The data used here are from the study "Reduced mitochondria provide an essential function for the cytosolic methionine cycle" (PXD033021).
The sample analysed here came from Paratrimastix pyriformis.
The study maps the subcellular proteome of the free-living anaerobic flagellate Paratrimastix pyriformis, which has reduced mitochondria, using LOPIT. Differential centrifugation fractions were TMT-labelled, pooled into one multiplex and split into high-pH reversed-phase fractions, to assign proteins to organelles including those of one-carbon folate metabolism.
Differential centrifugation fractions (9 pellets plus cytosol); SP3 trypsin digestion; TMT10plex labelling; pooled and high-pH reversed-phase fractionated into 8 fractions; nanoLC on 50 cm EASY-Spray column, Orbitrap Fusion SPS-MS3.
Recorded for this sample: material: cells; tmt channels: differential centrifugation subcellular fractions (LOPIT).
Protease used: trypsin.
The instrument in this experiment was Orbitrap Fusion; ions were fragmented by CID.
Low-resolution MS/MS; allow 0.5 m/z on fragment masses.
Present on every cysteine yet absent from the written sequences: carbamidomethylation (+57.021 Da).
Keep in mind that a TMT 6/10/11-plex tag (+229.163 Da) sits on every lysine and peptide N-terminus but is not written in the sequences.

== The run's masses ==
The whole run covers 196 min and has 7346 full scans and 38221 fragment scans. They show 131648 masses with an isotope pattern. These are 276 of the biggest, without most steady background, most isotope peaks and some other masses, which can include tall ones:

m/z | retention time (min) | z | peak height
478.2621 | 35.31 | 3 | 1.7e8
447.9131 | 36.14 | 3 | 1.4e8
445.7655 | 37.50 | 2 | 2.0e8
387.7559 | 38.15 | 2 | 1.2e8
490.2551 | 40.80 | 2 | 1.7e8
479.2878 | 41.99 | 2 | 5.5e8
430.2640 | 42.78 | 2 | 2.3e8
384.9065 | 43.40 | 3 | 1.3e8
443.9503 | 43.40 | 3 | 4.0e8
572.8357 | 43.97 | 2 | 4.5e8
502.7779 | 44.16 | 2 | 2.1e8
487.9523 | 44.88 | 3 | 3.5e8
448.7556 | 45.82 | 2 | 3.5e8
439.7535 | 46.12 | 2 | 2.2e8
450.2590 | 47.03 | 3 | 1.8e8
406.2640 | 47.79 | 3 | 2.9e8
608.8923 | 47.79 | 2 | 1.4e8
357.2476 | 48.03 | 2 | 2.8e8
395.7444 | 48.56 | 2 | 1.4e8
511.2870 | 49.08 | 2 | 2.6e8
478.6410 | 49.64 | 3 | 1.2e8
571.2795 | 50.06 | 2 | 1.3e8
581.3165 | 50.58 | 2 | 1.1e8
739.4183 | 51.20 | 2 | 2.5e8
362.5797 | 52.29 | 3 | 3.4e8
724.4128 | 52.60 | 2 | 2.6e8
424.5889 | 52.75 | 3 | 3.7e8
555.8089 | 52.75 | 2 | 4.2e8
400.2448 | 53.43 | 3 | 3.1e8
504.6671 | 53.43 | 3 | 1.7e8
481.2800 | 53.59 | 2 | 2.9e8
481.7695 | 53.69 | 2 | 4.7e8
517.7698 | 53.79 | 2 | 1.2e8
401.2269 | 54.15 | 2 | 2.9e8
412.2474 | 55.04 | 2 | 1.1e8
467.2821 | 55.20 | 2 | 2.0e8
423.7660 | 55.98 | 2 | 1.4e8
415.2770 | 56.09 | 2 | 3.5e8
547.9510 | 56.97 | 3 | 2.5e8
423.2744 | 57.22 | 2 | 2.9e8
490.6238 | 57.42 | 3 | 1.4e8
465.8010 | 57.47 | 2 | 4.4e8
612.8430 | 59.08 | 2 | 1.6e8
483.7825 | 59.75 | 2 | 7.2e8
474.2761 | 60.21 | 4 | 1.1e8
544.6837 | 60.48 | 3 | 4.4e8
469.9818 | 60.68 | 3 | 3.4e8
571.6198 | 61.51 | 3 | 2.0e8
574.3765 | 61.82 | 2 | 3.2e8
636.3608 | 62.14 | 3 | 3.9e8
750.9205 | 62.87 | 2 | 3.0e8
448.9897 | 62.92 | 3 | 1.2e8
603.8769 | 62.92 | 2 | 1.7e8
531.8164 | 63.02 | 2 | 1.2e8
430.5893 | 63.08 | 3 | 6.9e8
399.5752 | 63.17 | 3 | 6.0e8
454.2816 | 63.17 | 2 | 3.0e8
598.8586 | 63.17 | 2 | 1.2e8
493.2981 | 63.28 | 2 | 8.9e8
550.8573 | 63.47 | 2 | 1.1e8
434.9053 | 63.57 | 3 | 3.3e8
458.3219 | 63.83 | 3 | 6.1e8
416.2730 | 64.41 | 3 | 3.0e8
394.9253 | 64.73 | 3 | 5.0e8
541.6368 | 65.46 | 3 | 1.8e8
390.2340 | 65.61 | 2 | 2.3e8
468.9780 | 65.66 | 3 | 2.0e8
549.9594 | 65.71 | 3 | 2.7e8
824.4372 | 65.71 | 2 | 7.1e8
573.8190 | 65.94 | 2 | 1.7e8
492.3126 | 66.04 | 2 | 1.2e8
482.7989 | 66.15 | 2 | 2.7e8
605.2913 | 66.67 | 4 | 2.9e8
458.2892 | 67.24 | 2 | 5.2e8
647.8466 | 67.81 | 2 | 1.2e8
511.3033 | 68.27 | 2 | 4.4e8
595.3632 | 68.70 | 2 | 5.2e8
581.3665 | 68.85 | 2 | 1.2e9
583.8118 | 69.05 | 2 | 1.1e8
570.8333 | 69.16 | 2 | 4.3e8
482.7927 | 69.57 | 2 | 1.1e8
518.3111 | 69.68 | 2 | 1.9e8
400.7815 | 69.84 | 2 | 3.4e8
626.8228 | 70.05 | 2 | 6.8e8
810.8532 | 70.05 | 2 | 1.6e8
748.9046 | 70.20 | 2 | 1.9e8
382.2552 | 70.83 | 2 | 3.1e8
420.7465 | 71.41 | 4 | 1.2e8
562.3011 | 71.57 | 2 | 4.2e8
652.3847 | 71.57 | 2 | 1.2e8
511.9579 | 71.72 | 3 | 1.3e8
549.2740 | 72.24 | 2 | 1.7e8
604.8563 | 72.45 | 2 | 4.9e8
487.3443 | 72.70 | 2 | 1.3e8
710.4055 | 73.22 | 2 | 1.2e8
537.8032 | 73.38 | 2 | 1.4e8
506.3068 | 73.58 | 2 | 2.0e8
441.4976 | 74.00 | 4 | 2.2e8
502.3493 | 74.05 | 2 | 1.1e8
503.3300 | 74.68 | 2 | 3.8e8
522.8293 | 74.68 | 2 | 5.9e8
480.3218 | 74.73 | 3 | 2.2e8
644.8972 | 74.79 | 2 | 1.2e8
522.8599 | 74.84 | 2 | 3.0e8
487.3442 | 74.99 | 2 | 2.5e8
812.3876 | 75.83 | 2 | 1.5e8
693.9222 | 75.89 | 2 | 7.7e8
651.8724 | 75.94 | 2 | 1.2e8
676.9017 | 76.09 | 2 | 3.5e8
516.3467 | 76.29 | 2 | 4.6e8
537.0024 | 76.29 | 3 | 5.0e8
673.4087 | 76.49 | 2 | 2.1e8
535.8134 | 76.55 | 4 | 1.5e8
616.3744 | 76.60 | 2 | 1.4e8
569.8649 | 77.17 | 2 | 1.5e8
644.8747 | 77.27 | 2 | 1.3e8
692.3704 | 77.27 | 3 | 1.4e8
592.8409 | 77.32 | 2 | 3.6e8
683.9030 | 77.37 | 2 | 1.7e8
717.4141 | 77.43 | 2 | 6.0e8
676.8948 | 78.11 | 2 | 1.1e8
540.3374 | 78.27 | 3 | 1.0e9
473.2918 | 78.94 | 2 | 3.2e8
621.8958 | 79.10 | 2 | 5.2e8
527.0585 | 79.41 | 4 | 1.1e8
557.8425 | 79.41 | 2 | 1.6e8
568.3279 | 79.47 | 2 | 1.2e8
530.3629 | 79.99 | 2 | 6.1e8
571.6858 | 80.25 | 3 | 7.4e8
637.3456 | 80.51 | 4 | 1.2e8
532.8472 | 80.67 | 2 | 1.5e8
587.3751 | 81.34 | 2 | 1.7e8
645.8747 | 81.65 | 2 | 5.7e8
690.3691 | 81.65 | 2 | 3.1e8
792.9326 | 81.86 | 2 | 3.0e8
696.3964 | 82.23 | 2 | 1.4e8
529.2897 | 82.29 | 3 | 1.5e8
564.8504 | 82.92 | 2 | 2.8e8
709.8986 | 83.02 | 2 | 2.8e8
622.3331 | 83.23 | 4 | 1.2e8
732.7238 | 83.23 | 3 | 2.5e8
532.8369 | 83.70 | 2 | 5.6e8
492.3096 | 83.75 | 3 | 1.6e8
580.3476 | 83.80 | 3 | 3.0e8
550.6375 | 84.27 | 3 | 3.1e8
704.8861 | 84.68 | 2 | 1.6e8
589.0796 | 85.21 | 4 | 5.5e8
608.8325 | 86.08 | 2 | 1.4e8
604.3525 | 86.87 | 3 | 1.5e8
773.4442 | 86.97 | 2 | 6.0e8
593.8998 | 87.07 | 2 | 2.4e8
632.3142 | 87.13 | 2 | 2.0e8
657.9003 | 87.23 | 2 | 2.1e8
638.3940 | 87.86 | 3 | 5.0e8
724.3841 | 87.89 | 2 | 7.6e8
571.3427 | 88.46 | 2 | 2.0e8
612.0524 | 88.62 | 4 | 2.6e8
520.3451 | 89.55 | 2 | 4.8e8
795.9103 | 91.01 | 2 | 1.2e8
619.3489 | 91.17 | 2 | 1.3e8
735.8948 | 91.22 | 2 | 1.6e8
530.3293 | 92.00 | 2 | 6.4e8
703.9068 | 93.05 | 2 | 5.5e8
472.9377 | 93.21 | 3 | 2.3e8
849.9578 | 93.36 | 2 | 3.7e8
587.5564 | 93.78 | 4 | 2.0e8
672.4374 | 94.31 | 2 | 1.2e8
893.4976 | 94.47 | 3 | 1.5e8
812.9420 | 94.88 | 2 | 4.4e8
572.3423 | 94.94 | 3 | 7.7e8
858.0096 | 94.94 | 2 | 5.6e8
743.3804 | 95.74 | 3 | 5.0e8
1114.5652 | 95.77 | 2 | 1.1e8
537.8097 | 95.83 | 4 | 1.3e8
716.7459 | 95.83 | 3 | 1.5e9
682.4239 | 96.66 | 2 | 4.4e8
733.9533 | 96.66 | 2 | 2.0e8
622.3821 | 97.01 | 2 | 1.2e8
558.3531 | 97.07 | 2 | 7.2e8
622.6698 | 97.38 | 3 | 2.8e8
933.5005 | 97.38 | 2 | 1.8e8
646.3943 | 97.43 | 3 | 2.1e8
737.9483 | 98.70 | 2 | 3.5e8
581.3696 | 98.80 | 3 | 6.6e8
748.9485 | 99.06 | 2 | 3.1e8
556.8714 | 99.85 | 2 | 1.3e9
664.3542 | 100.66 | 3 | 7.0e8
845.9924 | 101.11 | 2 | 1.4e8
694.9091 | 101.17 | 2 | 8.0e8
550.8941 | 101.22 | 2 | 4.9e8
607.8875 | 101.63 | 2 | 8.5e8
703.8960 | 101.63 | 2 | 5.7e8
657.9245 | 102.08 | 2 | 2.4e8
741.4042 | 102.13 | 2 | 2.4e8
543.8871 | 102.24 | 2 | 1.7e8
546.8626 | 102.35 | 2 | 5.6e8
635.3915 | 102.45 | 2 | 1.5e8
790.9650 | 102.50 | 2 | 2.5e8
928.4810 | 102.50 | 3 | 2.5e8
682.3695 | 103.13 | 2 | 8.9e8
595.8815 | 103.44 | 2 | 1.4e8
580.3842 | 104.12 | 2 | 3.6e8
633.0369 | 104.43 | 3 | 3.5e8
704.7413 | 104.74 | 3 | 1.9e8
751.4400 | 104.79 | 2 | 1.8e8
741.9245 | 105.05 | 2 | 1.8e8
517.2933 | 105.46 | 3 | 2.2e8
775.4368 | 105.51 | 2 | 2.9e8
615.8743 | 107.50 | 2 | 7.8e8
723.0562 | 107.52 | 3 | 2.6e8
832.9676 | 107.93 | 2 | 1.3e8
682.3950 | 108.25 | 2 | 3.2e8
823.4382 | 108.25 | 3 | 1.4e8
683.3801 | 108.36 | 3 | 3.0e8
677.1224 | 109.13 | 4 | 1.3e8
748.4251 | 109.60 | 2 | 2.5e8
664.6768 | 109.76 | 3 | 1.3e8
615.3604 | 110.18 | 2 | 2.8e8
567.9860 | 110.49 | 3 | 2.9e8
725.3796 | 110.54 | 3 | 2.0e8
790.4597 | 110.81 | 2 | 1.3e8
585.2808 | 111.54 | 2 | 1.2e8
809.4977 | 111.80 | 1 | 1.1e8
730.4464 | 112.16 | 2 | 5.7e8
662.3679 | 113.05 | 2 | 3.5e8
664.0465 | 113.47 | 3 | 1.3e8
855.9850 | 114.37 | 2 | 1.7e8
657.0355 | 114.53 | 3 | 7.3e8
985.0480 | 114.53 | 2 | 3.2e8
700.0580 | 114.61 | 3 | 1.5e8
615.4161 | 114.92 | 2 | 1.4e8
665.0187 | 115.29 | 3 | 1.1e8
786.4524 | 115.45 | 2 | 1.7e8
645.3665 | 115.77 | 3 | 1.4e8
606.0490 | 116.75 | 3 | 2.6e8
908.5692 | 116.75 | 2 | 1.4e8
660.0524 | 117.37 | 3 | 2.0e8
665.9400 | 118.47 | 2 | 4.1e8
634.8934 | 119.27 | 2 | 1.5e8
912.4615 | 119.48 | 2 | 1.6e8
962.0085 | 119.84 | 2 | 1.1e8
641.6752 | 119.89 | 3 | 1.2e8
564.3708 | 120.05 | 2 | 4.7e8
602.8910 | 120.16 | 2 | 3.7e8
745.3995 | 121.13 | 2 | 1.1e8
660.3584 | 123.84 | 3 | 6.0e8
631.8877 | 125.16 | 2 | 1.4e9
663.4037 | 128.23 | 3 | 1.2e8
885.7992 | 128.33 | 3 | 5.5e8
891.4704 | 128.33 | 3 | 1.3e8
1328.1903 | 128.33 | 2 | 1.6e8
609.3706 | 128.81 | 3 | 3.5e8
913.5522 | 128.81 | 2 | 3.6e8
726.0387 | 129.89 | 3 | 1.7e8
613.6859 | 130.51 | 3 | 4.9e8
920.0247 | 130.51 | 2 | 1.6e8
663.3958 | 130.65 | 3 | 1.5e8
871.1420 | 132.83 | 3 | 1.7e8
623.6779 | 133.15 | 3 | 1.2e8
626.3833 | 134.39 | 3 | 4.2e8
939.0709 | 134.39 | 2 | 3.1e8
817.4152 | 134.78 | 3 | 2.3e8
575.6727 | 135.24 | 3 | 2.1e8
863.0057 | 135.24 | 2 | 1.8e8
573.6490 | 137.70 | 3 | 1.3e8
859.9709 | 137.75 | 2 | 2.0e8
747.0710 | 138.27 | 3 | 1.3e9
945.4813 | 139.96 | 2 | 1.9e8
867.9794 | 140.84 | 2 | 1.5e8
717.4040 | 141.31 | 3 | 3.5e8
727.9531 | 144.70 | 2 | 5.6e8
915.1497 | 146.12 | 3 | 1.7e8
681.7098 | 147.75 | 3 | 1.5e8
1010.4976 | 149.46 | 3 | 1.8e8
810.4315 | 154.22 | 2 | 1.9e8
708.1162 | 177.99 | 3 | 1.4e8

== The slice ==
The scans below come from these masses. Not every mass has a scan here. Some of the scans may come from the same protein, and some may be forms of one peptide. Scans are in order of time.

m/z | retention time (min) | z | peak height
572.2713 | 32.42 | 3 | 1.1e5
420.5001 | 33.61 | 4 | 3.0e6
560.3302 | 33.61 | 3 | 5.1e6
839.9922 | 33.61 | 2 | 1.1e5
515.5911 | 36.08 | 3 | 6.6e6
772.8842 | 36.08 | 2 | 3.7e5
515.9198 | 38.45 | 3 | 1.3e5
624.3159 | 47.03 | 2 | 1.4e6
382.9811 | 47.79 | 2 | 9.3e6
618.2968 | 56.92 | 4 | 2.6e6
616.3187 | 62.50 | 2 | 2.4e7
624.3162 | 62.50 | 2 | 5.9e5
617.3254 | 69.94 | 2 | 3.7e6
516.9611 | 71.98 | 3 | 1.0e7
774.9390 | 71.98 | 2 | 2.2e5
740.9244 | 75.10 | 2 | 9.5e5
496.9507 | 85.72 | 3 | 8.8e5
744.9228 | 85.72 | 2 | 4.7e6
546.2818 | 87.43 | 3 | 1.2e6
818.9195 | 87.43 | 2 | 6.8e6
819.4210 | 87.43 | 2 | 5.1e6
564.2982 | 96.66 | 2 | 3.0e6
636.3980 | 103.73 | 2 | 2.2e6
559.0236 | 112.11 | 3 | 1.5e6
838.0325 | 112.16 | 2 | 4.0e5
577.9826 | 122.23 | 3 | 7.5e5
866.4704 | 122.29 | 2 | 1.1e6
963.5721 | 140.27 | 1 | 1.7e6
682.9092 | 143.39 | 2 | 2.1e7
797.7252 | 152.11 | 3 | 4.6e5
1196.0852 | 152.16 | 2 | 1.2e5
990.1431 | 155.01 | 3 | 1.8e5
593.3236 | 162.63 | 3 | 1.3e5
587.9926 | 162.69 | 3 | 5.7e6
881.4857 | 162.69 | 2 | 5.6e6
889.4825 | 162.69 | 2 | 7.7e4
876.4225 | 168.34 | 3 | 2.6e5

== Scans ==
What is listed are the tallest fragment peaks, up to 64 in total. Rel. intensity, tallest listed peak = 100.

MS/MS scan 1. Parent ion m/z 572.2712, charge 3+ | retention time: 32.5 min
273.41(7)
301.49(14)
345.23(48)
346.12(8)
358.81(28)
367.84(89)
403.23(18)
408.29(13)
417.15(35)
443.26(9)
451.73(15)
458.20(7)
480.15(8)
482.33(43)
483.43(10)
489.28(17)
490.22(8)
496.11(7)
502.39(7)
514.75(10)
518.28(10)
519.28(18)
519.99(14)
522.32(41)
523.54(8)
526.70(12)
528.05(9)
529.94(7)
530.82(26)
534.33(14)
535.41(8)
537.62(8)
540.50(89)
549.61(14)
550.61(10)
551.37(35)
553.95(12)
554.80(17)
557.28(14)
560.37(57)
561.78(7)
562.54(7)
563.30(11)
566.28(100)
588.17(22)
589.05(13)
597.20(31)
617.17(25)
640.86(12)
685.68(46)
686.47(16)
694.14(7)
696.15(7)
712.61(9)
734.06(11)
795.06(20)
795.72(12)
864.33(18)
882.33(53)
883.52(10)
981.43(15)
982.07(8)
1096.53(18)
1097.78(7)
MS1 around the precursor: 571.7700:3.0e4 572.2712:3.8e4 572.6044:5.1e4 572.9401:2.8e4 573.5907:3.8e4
Suggested sequence: DHHDVSGTDSPYR
Reliability: 0.99
From: urocanate hydratase (PAPYR_5116, A0ABQ8UQS3)
Marked peaks: 522.32 y4, 882.33 y8, 981.43 y9, 1096.53 y10, 617.17 y11^2, 685.68 y12^2, 345.23 b1, 482.33 b2, 367.84 b4^2, 489.28 b7^2, 597.20 b9^2, 640.86 b10^2, 530.82 b8-H2O^2, 417.15 b5^2 or y3-H2O, 451.73 b6-H2O^2 or y12-H2O^3, 566.28 p-H2O^3, 483.43 b2 isotope, 883.52 y8 isotope

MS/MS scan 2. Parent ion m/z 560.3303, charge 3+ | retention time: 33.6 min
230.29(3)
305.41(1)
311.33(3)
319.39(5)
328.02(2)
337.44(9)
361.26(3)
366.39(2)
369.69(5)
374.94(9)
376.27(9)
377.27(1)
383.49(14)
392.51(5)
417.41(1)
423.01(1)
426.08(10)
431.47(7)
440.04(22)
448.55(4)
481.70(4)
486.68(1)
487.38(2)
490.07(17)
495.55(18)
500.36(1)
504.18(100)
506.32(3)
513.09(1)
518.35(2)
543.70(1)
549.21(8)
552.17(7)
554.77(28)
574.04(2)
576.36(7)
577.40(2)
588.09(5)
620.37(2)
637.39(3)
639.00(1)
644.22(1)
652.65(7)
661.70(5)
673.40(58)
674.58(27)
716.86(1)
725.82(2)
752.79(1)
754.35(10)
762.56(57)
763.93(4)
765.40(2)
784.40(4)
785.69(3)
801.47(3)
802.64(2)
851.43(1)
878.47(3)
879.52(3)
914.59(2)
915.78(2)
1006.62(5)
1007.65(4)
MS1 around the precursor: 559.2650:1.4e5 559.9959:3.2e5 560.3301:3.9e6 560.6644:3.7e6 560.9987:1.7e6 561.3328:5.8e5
Suggested sequence: RNHQLQPAEK
Reliability: 0.99
From: urocanate hydratase (PAPYR_5116, A0ABQ8UQS3)
Marked peaks: 376.27 y1, 576.36 y3, 673.40 y4, 337.44 y4^2, 801.47 y5, 914.59 y6, 637.39 b3, 319.39 b3^2, 765.40 b4, 383.49 b4^2, 878.47 b5, 440.04 b5^2, 1006.62 b6, 504.18 b6^2, 588.09 b8^2, 652.65 b9^2, 426.08 y9-H2O^3, 554.77 p-H2O^3, 377.27 y1 isotope, 577.40 y3 isotope, 674.58 y4 isotope, 915.78 y6 isotope, 1007.65 b6 isotope

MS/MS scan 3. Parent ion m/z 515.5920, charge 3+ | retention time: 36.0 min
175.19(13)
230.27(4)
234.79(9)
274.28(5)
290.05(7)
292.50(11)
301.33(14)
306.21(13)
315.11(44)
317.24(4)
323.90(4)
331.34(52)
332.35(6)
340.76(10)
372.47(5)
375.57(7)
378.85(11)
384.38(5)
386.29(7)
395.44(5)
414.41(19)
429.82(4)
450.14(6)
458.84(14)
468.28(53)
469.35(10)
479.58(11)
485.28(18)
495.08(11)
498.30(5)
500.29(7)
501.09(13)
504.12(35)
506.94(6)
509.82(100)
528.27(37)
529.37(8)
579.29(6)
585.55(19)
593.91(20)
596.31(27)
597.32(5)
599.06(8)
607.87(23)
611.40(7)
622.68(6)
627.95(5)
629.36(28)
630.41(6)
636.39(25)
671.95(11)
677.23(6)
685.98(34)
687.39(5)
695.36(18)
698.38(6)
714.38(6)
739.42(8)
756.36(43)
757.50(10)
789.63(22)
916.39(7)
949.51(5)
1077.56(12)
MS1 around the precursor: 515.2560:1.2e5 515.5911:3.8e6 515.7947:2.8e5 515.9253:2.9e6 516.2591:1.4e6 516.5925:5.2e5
Suggested sequence: AINTCCQHGVR
Reliability: 0.99
From: urocanate hydratase (PAPYR_5116, A0ABQ8UQS3)
Marked peaks: 175.19 y1, 274.28 y2, 331.34 y3, 468.28 y4, 234.79 y4^2, 596.31 y5, 756.36 y6, 378.85 y6^2, 916.39 y7, 458.84 y7^2, 301.33 b1, 414.41 b2, 528.27 b3, 629.36 b4, 789.63 b5, 395.44 b5^2, 949.51 b6, 1077.56 b7, 607.87 b8^2, 636.39 b9^2, 685.98 b10^2, 739.42 y6-NH3, 611.40 b4-H2O, 599.06 b8-H2O^2, 469.35 y4 isotope, 529.37 b3 isotope, 597.32 y5 isotope, 630.41 b4 isotope, 757.50 y6 isotope

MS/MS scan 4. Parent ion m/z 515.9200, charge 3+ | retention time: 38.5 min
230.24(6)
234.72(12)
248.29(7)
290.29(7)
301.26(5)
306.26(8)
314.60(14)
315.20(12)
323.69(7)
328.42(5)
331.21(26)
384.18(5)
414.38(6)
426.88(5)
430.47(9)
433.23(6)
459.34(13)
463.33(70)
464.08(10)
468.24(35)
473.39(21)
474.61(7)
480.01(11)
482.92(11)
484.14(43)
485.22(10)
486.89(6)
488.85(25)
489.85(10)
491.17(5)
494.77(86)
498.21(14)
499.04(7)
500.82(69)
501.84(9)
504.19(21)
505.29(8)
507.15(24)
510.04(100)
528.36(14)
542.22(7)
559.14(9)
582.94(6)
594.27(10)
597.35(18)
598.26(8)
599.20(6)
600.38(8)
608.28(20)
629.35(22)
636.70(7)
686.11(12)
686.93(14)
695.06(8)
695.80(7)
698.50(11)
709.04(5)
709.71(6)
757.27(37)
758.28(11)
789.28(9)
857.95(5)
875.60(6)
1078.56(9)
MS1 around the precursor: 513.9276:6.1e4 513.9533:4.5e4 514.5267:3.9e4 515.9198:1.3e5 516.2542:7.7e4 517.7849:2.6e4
Compared with scan 3, the neutral mass is about 0.98 Da heavier. The peaks in common include scan 3's b4, b5, b8^2, b9^2, y3, y4, y4^2 and y7^2.
Suggested sequence: AINTCCQ(+0.98)HGVR
Reliability: 0.99
From: urocanate hydratase (PAPYR_5116, A0ABQ8UQS3)
Marked peaks: 331.21 y3, 468.24 y4, 234.72 y4^2, 597.35 y5, 757.27 y6, 459.34 y7^2, 301.26 b1, 414.38 b2, 528.36 b3, 629.35 b4, 315.20 b4^2, 789.28 b5, 1078.56 b7, 608.28 b8^2, 636.70 b9^2, 500.82 y8-H2O^2, 598.26 y5 isotope, 758.28 y6 isotope

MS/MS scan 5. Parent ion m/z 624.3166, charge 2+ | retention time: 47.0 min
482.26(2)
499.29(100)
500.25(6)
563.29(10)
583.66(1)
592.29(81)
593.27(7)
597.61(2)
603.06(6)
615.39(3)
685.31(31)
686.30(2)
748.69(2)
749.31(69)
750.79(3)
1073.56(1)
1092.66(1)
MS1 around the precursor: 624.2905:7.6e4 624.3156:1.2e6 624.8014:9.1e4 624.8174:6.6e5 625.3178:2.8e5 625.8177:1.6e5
Suggested sequence: AM(+15.99)DADPNLR
Reliability: 0.90
From: urocanate hydratase (PAPYR_5116, A0ABQ8UQS3)
Marked peaks: 499.29 y4, 685.31 y6, 563.29 b3, 749.31 b5, 1073.56 b8, 482.26 y4-NH3, 615.39 p-H2O^2, 500.25 y4 isotope, 686.30 y6 isotope

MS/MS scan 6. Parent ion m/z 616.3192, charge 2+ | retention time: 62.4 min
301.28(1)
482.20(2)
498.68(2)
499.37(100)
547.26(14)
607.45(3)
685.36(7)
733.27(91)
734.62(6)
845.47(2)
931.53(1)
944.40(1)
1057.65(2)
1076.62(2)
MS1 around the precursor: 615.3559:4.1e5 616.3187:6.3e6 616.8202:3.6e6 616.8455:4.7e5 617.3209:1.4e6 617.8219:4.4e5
Compared with scan 5, this peptide measures about 15.99 Da lighter. The peaks in common include scan 5's y4 and y6. Moved by the same mass: scan 5's b3 to 547.26, b5 to 733.27, b8 to 1057.65.
Suggested sequence: AMDADPNLR
Reliability: 0.99
From: urocanate hydratase (PAPYR_5116, A0ABQ8UQS3)
Marked peaks: 499.37 y4, 685.36 y6, 301.28 b1, 547.26 b3, 733.27 b5, 944.40 b7, 1057.65 b8, 482.20 y4-NH3, 607.45 p-H2O^2

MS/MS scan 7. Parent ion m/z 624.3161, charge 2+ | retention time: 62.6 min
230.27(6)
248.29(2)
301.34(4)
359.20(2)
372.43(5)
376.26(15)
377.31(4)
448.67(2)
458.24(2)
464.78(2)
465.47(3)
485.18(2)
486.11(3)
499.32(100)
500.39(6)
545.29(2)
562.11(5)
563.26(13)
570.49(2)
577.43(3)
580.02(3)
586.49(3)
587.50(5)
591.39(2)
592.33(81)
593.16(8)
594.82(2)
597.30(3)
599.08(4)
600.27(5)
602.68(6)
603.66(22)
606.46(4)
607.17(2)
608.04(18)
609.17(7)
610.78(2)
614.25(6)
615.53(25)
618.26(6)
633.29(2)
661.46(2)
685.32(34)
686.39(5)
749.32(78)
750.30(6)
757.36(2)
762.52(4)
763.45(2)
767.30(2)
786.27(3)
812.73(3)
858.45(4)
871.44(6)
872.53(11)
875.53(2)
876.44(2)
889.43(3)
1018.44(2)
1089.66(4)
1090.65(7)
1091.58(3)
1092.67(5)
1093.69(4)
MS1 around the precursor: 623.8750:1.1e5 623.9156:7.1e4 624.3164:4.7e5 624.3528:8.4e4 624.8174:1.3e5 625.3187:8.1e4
The same precursor as scan 5, but 16 min later. Recurring here: that scan's b3, b5, y4 and y6.
Suggested sequence: AM(+15.99)DADPNLR
Reliability: 0.90
From: urocanate hydratase (PAPYR_5116, A0ABQ8UQS3)
Marked peaks: 499.32 y4, 614.25 y5, 685.32 y6, 301.34 b1, 563.26 b3, 749.32 b5, 597.30 y5-NH3, 545.29 b3-H2O, 615.53 p-H2O^2, 500.39 y4 isotope, 686.39 y6 isotope, 750.30 b5 isotope

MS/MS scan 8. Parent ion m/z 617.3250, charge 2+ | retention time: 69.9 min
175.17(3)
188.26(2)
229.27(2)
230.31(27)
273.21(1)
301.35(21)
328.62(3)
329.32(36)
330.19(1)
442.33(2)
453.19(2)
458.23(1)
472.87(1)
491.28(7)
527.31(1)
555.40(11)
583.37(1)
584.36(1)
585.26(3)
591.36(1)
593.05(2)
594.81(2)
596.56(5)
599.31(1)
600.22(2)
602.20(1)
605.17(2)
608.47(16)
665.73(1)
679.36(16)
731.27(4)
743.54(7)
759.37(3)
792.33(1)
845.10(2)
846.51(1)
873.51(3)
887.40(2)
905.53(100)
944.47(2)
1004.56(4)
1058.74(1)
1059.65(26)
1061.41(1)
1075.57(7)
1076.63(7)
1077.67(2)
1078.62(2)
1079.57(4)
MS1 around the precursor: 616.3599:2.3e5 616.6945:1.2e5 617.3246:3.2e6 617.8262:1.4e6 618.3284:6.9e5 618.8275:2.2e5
Suggested sequence: VPEGFNADR
Reliability: 0.99
From: Major facilitator superfamily (MFS) profile domain-containing protein (PAPYR_9444, A0ABQ8UDY6)
Marked peaks: 175.17 y1, 679.36 y6, 905.53 y8, 453.19 y8^2, 329.32 b1, 555.40 b3, 759.37 b5, 873.51 b6, 944.47 b7, 1059.65 b8, 301.35 a1, 608.47 p-H2O^2

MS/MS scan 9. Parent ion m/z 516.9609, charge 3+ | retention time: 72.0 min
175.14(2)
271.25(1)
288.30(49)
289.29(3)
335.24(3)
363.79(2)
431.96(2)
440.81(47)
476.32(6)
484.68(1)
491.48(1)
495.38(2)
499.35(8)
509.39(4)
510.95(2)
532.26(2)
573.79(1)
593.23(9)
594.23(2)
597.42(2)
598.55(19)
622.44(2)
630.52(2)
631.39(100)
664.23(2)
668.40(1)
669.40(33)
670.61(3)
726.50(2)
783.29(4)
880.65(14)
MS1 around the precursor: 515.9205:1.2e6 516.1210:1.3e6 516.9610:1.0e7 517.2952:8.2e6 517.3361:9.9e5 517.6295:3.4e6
Suggested sequence: VGLVAPGGHEDLR
Reliability: 0.99
From: Major facilitator superfamily (MFS) profile domain-containing protein (PAPYR_9444, A0ABQ8UDY6)
Marked peaks: 288.30 y2, 669.40 y5, 726.50 y6, 783.29 y7, 476.32 y9^2, 499.35 b3, 598.55 b4, 880.65 b8, 509.39 b9^2, 631.39 b11^2, 622.44 b11-H2O^2, 440.81 y8^2 or b8^2

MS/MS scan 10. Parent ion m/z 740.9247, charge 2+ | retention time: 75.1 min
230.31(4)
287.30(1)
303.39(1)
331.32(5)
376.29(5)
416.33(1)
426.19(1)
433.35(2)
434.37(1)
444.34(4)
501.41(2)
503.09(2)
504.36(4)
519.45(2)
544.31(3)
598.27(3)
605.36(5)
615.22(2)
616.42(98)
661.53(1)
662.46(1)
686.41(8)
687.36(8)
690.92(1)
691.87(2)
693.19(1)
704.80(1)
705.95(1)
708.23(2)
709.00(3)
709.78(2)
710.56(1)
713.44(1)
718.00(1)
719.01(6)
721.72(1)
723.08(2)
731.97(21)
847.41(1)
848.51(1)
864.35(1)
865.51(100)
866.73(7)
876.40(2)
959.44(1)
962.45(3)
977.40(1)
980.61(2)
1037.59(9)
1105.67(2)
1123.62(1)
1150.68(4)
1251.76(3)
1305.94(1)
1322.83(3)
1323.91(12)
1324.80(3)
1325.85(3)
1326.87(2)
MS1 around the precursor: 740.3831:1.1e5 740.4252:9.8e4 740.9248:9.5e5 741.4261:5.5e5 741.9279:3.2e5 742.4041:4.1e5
Suggested sequence: TIGDPYTQK
Reliability: 0.99
From: Cilia-and flagella-associated protein 96 (PAPYR_1457, A0ABQ8URP6)
Marked peaks: 376.29 y1, 504.36 y2, 605.36 y3, 865.51 y5, 1037.59 y7, 1150.68 y8, 331.32 b1, 444.34 b2, 501.41 b3, 616.42 b4, 713.44 b5, 876.40 b6, 1105.67 b8, 598.27 b4-H2O, 731.97 p-H2O^2

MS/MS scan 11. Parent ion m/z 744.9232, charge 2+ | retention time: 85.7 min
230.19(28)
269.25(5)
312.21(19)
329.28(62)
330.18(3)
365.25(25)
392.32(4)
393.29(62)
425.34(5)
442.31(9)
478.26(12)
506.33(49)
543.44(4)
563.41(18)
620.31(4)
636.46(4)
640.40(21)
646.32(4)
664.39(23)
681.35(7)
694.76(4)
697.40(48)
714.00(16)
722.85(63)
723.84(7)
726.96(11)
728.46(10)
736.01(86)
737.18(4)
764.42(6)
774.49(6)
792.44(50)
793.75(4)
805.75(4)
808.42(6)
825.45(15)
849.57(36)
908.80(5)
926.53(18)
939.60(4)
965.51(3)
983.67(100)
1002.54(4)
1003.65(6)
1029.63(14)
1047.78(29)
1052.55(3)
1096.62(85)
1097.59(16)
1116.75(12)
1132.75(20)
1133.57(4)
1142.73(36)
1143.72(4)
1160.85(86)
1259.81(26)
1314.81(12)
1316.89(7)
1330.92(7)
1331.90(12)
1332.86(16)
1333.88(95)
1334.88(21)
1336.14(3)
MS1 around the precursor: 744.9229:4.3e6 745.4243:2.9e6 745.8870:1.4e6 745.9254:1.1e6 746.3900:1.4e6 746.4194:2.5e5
Suggested sequence: YLGTQGPTIPGR
Reliability: 0.99
From: urocanate hydratase (PAPYR_5116, A0ABQ8UQS3)
Marked peaks: 329.28 y3, 442.31 y4, 543.44 y5, 640.40 y6, 697.40 y7, 825.45 y8, 926.53 y9, 983.67 y10, 1096.62 y11, 393.29 b1, 506.33 b2, 563.41 b3, 664.39 b4, 792.44 b5, 849.57 b6, 1160.85 b9, 1314.81 b11, 312.21 y3-NH3, 425.34 y4-NH3, 808.42 y8-NH3, 965.51 y10-H2O, 646.32 b4-H2O, 774.49 b5-H2O, 1029.63 b8-H2O, 1142.73 b9-H2O, 365.25 a1, 478.26 a2, 636.46 a4, 764.42 a5, 736.01 p-H2O^2, 1097.59 y11 isotope

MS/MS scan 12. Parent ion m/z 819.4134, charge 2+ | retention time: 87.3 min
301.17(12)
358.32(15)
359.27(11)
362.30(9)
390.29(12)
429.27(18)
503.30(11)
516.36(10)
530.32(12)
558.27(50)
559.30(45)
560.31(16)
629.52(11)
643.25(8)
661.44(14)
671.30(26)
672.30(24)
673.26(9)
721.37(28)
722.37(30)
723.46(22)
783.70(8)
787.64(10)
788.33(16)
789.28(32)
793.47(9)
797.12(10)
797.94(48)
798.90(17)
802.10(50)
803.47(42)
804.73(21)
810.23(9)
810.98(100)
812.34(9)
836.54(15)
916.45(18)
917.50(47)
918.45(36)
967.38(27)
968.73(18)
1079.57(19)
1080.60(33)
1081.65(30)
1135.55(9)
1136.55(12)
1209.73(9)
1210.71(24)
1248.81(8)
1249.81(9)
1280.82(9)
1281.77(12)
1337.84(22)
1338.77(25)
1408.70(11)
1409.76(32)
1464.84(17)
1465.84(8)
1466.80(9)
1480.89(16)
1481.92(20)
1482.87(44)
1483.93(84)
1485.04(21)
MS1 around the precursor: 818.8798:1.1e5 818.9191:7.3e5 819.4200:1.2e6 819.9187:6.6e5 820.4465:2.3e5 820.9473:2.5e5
Suggested sequence: AGAEIMN(+0.98)PTGSGFR
Reliability: 0.90
From: urocanate hydratase (PAPYR_5116, A0ABQ8UQS3)
Marked peaks: 721.37 y7, 836.54 y8, 967.38 y9, 1080.60 y10, 1209.73 y11, 1280.82 y12, 1337.84 y13, 301.17 b1, 358.32 b2, 429.27 b3, 558.27 b4, 671.30 b5, 917.50 b7, 530.32 a4, 643.25 a5, 810.23 p-H2O^2

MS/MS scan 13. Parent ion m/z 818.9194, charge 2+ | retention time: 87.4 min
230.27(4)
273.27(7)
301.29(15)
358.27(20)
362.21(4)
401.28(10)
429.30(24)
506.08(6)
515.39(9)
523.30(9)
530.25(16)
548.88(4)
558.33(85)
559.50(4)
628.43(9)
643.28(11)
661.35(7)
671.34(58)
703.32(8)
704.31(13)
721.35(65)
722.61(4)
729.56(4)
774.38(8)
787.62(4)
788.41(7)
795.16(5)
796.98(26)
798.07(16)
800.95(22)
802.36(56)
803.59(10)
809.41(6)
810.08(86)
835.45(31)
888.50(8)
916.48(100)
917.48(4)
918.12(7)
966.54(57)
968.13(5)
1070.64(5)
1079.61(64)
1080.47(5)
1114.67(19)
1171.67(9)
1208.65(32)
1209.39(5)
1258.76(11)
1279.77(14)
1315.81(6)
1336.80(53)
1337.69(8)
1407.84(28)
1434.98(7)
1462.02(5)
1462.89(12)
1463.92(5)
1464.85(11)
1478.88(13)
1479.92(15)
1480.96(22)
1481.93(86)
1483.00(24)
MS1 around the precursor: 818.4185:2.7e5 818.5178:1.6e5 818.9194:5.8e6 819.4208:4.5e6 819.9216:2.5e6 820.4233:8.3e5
Relative to scan 12, this peptide measures about 0.99 Da lighter. Shared peaks include scan 12's b1, b2, b3, b4, b5 and y7.
Suggested sequence: AGAEIMNPTGSGFR
Reliability: 0.99
From: urocanate hydratase (PAPYR_5116, A0ABQ8UQS3)
Marked peaks: 523.30 y5, 721.35 y7, 835.45 y8, 966.54 y9, 1079.61 y10, 1208.65 y11, 1279.77 y12, 1336.80 y13, 301.29 b1, 358.27 b2, 429.30 b3, 558.33 b4, 671.34 b5, 802.36 b6, 916.48 b7, 1114.67 b9, 1171.67 b10, 1258.76 b11, 1315.81 b12, 1462.89 b13, 362.21 y3-NH3, 703.32 y7-H2O, 704.31 y7-NH3, 273.27 a1, 401.28 a3, 774.38 a6, 888.50 a7, 810.08 p-H2O^2, 559.50 b4 isotope, 917.48 b7 isotope, 1080.47 y10 isotope, 1337.69 y13 isotope, 1463.92 b13 isotope

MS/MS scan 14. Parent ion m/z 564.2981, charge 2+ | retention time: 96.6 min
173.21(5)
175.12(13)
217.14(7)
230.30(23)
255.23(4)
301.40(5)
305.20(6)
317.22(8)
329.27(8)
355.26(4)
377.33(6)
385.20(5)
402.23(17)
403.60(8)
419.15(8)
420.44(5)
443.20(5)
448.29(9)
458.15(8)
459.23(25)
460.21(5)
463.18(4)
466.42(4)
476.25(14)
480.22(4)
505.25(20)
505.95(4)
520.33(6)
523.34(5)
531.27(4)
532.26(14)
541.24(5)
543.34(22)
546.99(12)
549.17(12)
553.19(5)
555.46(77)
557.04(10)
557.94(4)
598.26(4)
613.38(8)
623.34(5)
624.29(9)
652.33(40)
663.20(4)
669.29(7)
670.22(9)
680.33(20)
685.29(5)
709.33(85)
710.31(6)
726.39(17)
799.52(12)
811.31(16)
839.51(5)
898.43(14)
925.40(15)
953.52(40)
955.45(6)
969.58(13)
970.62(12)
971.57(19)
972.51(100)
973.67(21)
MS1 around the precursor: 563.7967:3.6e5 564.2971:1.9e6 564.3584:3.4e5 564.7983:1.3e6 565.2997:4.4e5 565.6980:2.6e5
Suggested sequence: SMGFGPFR
Reliability: 0.99
From: urocanate hydratase (PAPYR_5116, A0ABQ8UQS3)
Marked peaks: 175.12 y1, 419.15 y3, 476.25 y4, 623.34 y5, 680.33 y6, 811.31 y7, 317.22 b1, 448.29 b2, 505.25 b3, 652.33 b4, 709.33 b5, 953.52 b7, 305.20 y2-NH3, 402.23 y3-NH3, 459.23 y4-NH3, 624.29 a4, 555.46 p-H2O^2, 460.21 y4-NH3 isotope, 710.31 b5 isotope

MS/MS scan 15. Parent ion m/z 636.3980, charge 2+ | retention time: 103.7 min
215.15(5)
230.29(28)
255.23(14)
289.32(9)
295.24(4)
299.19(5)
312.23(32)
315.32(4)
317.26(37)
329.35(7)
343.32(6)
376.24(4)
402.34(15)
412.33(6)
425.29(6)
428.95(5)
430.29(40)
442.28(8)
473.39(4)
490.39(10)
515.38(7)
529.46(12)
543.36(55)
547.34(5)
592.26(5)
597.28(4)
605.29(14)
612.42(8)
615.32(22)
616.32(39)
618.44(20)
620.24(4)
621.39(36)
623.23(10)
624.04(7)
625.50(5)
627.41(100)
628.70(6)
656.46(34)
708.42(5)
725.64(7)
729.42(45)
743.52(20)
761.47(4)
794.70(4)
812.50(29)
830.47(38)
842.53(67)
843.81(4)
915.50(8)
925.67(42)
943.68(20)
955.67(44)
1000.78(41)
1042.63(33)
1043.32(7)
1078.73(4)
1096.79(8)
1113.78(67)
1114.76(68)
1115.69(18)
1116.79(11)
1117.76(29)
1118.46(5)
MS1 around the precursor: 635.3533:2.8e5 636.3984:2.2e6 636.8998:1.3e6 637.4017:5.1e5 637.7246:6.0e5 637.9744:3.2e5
Suggested sequence: SILLSSIGPR
Reliability: 0.99
From: Cilia-and flagella-associated protein 96 (PAPYR_1457, A0ABQ8URP6)
Marked peaks: 329.35 y3, 442.28 y4, 529.46 y5, 616.32 y6, 729.42 y7, 842.53 y8, 955.67 y9, 317.26 b1, 430.29 b2, 543.36 b3, 656.46 b4, 743.52 b5, 830.47 b6, 943.68 b7, 1000.78 b8, 255.23 y2-NH3, 425.29 y4-NH3, 412.33 b2-H2O, 812.50 b6-H2O, 289.32 a1, 402.34 a2, 515.38 a3, 627.41 p-H2O^2

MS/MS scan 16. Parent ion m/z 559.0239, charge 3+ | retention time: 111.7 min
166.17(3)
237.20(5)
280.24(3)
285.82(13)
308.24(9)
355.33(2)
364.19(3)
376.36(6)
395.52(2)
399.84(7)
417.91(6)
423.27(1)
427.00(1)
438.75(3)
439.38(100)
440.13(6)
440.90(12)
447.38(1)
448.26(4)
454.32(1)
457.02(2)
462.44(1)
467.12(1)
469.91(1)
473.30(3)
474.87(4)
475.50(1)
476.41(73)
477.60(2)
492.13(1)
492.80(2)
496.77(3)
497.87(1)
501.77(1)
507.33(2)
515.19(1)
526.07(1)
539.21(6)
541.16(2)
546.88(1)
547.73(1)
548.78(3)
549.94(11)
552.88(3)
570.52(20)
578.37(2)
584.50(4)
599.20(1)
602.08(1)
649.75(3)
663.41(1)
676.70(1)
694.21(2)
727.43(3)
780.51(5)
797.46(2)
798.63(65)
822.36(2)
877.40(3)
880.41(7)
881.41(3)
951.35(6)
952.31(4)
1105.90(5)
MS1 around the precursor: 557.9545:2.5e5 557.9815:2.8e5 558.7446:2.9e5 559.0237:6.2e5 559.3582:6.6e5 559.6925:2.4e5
Suggested sequence: SVPTLAPPIPPK
Reliability: 0.99
From: Major facilitator superfamily (MFS) profile domain-containing protein (PAPYR_9444, A0ABQ8UDY6)
Marked peaks: 376.36 y1, 473.30 y2, 570.52 y3, 285.82 y3^2, 439.38 y6^2, 474.87 y7^2, 727.43 b5, 798.63 b6, 399.84 b6^2, 1105.90 b9

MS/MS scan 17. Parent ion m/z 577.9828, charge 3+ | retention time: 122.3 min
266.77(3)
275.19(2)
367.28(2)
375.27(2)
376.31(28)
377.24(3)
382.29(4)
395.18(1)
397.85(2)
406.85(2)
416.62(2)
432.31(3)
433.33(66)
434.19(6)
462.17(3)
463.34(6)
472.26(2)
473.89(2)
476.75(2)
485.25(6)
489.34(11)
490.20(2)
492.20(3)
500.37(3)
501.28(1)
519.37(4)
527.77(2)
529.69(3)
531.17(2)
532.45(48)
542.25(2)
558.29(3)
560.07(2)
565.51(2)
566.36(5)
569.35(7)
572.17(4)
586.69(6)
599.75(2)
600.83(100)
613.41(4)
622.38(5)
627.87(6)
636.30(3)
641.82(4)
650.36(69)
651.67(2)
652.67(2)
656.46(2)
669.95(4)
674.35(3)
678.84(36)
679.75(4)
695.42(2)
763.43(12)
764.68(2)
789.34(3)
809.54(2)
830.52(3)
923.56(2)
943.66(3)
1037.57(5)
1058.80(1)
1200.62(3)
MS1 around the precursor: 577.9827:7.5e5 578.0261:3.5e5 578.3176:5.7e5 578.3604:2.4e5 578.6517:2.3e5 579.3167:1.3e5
Suggested sequence: FCLICNYVGK
Reliability: 0.99
From: Replication factor C subunit 5 (PAPYR_3761, A0ABQ8ULH6)
Marked peaks: 376.31 y1, 433.33 y2, 532.45 y3, 266.77 y3^2, 695.42 y4, 809.54 y5, 485.25 y6^2, 763.43 b4, 923.56 b5, 1037.57 b6, 1200.62 b7, 600.83 b7^2, 622.38 a3, 650.36 b3 or b8^2, 678.84 b9^2 or y9^2, 434.19 y2 isotope

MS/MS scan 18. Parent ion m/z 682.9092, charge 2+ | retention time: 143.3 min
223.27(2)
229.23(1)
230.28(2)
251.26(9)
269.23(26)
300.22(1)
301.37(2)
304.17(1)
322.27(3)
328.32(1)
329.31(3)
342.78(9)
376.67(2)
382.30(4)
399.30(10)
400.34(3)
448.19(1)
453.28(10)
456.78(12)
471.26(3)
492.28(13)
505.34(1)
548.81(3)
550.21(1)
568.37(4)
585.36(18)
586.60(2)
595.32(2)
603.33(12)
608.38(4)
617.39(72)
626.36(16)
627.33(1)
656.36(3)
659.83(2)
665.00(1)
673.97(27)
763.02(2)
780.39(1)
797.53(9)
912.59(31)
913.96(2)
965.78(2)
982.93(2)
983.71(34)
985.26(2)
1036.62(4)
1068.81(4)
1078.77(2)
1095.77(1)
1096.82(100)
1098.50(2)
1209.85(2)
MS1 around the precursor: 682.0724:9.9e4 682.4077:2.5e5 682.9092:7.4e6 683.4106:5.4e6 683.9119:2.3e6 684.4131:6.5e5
Suggested sequence: VAANVLDALHL
Reliability: 0.99
From: urocanate hydratase (PAPYR_5116, A0ABQ8UQS3)
Marked peaks: 269.23 y2, 1036.62 y10, 329.31 b1, 400.34 b2, 471.26 b3, 585.36 b4, 797.53 b6, 912.59 b7, 983.71 b8, 1096.82 b9, 617.39 b10^2, 251.26 y2-H2O, 1068.81 a9, 453.28 y4 or b3-H2O, 673.97 p-H2O^2

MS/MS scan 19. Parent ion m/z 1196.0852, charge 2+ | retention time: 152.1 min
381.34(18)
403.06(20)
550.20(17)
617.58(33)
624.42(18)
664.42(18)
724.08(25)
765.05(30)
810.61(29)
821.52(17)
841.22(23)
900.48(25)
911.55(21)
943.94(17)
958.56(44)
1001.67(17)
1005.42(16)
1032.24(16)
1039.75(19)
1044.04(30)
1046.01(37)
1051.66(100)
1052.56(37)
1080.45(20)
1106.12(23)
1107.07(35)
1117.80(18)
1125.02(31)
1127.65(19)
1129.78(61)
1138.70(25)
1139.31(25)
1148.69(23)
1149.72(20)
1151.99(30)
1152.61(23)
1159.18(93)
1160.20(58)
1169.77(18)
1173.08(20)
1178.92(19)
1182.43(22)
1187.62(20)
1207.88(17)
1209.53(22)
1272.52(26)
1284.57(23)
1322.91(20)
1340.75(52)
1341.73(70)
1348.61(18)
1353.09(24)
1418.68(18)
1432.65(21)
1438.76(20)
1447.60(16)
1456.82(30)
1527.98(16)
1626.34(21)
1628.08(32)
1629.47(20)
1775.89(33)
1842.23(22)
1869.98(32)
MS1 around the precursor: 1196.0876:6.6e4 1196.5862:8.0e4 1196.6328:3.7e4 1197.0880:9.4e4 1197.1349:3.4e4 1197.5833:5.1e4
Suggested sequence: DGSQFTADMAVQTFLGNGFR
Reliability: 0.90
From: urocanate hydratase (PAPYR_5116, A0ABQ8UQS3)
Marked peaks: 550.20 y5, 810.61 y7, 911.55 y8, 1039.75 y9, 1138.70 y10, 1340.75 y12, 1628.08 y15, 617.58 b4, 1051.66 b8, 1842.23 b15, 1322.91 y12-H2O, 1438.76 y13-NH3, 1052.56 b8 isotope

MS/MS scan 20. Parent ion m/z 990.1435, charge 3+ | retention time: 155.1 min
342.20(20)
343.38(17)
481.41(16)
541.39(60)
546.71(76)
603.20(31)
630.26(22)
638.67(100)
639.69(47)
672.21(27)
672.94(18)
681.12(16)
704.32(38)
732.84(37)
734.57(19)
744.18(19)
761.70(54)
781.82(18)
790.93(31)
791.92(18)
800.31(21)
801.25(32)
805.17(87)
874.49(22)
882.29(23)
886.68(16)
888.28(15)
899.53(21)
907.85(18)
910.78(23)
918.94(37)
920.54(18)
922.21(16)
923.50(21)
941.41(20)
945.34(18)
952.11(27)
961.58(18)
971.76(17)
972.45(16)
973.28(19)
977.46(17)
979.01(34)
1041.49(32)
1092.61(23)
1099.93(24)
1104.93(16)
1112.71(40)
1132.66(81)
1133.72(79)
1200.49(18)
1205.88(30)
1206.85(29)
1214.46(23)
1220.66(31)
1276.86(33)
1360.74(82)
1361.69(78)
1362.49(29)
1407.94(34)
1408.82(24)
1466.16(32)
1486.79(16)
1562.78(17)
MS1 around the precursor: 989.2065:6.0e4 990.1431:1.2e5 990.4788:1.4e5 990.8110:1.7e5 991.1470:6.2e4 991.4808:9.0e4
Suggested sequence: ETATSLEMLAMGGSPMPFSEMPTPAR
Reliability: 0.90
From: P protein (PAPYR_8944, A0ABQ8U9I5)
Marked peaks: 541.39 y5, 801.25 y7, 888.28 y8, 1132.66 y10, 1360.74 y12, 681.12 y12^2, 781.82 y15^2, 961.58 b7, 1092.61 b8, 1276.86 b10, 1407.94 b11, 761.70 b13^2, 805.17 b14^2, 918.94 b16^2, 1041.49 b18^2, 1214.46 b21^2, 1486.79 y14-H2O, 744.18 y14-H2O^2, 1205.88 b9 or b21-H2O^2, 1361.69 y12 isotope, 1408.82 b11 isotope

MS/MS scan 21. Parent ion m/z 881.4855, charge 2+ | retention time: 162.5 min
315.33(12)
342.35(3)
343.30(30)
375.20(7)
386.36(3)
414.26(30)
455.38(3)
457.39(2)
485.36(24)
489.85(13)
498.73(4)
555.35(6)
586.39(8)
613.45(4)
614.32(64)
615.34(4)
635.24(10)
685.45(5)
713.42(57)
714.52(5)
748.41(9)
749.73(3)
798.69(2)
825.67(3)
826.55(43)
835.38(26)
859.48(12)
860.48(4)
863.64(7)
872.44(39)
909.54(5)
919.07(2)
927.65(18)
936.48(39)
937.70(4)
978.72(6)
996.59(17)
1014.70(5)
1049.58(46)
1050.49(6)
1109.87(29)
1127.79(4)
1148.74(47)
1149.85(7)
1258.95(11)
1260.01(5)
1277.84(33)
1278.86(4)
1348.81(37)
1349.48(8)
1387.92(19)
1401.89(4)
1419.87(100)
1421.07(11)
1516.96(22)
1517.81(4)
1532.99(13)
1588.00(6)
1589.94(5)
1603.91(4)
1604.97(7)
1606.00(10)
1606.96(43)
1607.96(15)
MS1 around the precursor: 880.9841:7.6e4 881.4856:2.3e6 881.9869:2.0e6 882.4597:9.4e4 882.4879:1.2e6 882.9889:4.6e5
Suggested sequence: IAAEVLTSLMEEAR
Reliability: 0.99
From: urocanate hydratase (PAPYR_5116, A0ABQ8UQS3)
Marked peaks: 375.20 y3, 635.24 y5, 748.41 y6, 835.38 y7, 936.48 y8, 1049.58 y9, 1148.74 y10, 1277.84 y11, 1348.81 y12, 1419.87 y13, 343.30 b1, 414.26 b2, 485.36 b3, 614.32 b4, 713.42 b5, 826.55 b6, 927.65 b7, 1014.70 b8, 1127.79 b9, 1258.95 b10, 1387.92 b11, 1516.96 b12, 1588.00 b13, 1401.89 y13-H2O, 909.54 b7-H2O, 996.59 b8-H2O, 1109.87 b9-H2O, 315.33 a1, 386.36 a2, 457.39 a3, 586.39 a4, 685.45 a5, 798.69 a6, 872.44 p-H2O^2, 615.34 b4 isotope, 714.52 b5 isotope, 1050.49 y9 isotope, 1149.85 y10 isotope, 1260.01 b10 isotope, 1278.86 y11 isotope, 1421.07 y13 isotope, 1517.81 b12 isotope

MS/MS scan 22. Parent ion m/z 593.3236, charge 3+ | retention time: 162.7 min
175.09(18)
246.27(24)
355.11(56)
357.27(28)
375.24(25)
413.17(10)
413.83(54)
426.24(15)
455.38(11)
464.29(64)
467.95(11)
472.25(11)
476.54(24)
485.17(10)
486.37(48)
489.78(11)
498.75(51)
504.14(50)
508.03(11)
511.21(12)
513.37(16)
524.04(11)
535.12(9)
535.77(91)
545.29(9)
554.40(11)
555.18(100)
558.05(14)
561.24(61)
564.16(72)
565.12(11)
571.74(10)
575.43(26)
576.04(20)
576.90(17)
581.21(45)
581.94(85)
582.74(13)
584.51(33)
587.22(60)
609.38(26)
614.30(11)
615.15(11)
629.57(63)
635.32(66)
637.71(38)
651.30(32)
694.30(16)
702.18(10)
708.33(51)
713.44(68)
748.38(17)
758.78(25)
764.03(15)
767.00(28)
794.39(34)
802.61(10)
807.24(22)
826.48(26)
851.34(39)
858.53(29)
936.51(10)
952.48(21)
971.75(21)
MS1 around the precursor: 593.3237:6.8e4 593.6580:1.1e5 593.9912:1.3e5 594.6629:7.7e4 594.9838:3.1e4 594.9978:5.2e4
Relative to scan 21, this peptide measures about 15.99 Da heavier. Recurring here: scan 21's b4, b5, b6 and y3. Moved by the same mass: that scan's y5 to 651.30, y7 to 851.34, y8 to 952.48.
Suggested sequence: IAAEVLTSLM(+15.99)EEAR
Reliability: 0.99
From: urocanate hydratase (PAPYR_5116, A0ABQ8UQS3)
Marked peaks: 175.09 y1, 375.24 y3, 504.14 y4, 651.30 y5, 851.34 y7, 426.24 y7^2, 952.48 y8, 476.54 y8^2, 614.30 b4, 713.44 b5, 826.48 b6, 464.29 b7^2, 508.03 b8^2, 564.16 b9^2, 637.71 b10^2, 767.00 b12^2, 802.61 b13^2, 455.38 b7-H2O^2, 498.75 b8-H2O^2, 587.22 p-H2O^3

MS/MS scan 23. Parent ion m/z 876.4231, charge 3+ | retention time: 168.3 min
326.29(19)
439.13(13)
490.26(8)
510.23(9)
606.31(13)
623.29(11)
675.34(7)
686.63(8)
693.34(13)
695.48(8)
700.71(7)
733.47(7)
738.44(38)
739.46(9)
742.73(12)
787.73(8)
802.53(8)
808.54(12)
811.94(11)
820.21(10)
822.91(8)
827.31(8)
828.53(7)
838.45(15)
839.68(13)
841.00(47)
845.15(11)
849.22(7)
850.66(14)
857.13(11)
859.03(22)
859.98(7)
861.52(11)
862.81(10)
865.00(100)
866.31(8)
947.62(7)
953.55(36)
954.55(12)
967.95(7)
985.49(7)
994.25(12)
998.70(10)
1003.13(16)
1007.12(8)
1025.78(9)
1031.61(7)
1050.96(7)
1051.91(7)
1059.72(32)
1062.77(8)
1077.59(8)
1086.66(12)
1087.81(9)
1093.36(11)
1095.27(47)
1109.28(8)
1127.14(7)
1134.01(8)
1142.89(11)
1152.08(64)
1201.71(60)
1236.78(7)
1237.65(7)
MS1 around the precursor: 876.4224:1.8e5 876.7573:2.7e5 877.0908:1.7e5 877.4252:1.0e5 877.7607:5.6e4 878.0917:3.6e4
Suggested sequence: no peptide assigned

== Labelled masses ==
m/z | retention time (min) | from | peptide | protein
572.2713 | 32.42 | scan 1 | DHHDVSGTDSPYR | urocanate hydratase (A0ABQ8UQS3)
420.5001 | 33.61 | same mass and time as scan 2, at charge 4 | RNHQLQPAEK | urocanate hydratase (A0ABQ8UQS3)
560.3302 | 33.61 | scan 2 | RNHQLQPAEK | urocanate hydratase (A0ABQ8UQS3)
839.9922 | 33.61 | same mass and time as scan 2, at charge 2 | RNHQLQPAEK | urocanate hydratase (A0ABQ8UQS3)
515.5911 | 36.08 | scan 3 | AINTCCQHGVR | urocanate hydratase (A0ABQ8UQS3)
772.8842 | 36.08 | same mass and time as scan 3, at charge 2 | AINTCCQHGVR | urocanate hydratase (A0ABQ8UQS3)
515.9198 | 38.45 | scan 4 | AINTCCQ(+0.98)HGVR | urocanate hydratase (A0ABQ8UQS3)
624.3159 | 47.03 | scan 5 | AM(+15.99)DADPNLR | urocanate hydratase (A0ABQ8UQS3)
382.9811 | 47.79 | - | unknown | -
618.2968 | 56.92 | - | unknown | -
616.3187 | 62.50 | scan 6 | AMDADPNLR | urocanate hydratase (A0ABQ8UQS3)
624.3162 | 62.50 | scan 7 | AM(+15.99)DADPNLR | urocanate hydratase (A0ABQ8UQS3)
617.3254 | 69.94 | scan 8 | VPEGFNADR | Major facilitator superfamily (MFS) profile domain-containing protein (A0ABQ8UDY6)
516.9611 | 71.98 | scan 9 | VGLVAPGGHEDLR | Major facilitator superfamily (MFS) profile domain-containing protein (A0ABQ8UDY6)
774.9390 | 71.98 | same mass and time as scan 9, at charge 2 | VGLVAPGGHEDLR | Major facilitator superfamily (MFS) profile domain-containing protein (A0ABQ8UDY6)
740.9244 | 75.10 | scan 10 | TIGDPYTQK | Cilia-and flagella-associated protein 96 (A0ABQ8URP6)
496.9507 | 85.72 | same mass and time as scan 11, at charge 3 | YLGTQGPTIPGR | urocanate hydratase (A0ABQ8UQS3)
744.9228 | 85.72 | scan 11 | YLGTQGPTIPGR | urocanate hydratase (A0ABQ8UQS3)
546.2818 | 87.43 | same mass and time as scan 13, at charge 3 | AGAEIMNPTGSGFR | urocanate hydratase (A0ABQ8UQS3)
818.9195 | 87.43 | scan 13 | AGAEIMNPTGSGFR | urocanate hydratase (A0ABQ8UQS3)
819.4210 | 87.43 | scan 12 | AGAEIMN(+0.98)PTGSGFR | urocanate hydratase (A0ABQ8UQS3)
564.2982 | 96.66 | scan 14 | SMGFGPFR | urocanate hydratase (A0ABQ8UQS3)
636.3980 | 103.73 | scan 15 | SILLSSIGPR | Cilia-and flagella-associated protein 96 (A0ABQ8URP6)
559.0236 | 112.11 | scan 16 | SVPTLAPPIPPK | Major facilitator superfamily (MFS) profile domain-containing protein (A0ABQ8UDY6)
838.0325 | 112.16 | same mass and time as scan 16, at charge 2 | SVPTLAPPIPPK | Major facilitator superfamily (MFS) profile domain-containing protein (A0ABQ8UDY6)
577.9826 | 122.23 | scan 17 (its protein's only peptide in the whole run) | FCLICNYVGK | Replication factor C subunit 5 (A0ABQ8ULH6) (rests on one peptide)
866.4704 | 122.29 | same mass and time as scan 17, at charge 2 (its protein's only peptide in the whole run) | FCLICNYVGK | Replication factor C subunit 5 (A0ABQ8ULH6) (rests on one peptide)
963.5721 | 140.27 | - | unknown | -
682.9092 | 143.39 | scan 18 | VAANVLDALHL | urocanate hydratase (A0ABQ8UQS3)
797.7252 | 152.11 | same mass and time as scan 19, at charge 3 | DGSQFTADMAVQTFLGNGFR | urocanate hydratase (A0ABQ8UQS3)
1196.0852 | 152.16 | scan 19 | DGSQFTADMAVQTFLGNGFR | urocanate hydratase (A0ABQ8UQS3)
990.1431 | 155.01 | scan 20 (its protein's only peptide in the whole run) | ETATSLEMLAMGGSPMPFSEMPTPAR | P protein (A0ABQ8U9I5) (rests on one peptide)
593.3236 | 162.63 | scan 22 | IAAEVLTSLM(+15.99)EEAR | urocanate hydratase (A0ABQ8UQS3)
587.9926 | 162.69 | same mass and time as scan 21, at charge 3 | IAAEVLTSLMEEAR | urocanate hydratase (A0ABQ8UQS3)
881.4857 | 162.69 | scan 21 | IAAEVLTSLMEEAR | urocanate hydratase (A0ABQ8UQS3)
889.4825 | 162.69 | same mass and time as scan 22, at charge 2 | IAAEVLTSLM(+15.99)EEAR | urocanate hydratase (A0ABQ8UQS3)
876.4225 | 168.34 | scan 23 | unknown | -

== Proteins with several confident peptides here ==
- Scans 1, 2, 3, 4, 5, 6, 7, 11, 12, 13, 14, 18, 19, 21 and 22: 10 peptides of urocanate hydratase (PAPYR_5116, A0ABQ8UQS3). These scans cover residues 38-47, 230-241, 387-397, 412-425, 439-446, 463-476, 549-561, 568-587, 654-662 and 669-679 of its 679 residues.
- Scans 8, 9 and 16: 3 peptides of Major facilitator superfamily (MFS) profile domain-containing protein (PAPYR_9444, A0ABQ8UDY6). These scans cover residues 54-65 and 336-357 of its 796 residues.
- Scans 10 and 15: 2 peptides of Cilia-and flagella-associated protein 96 (PAPYR_1457, A0ABQ8URP6). These scans cover residues 28-36 and 286-295 of its 295 residues.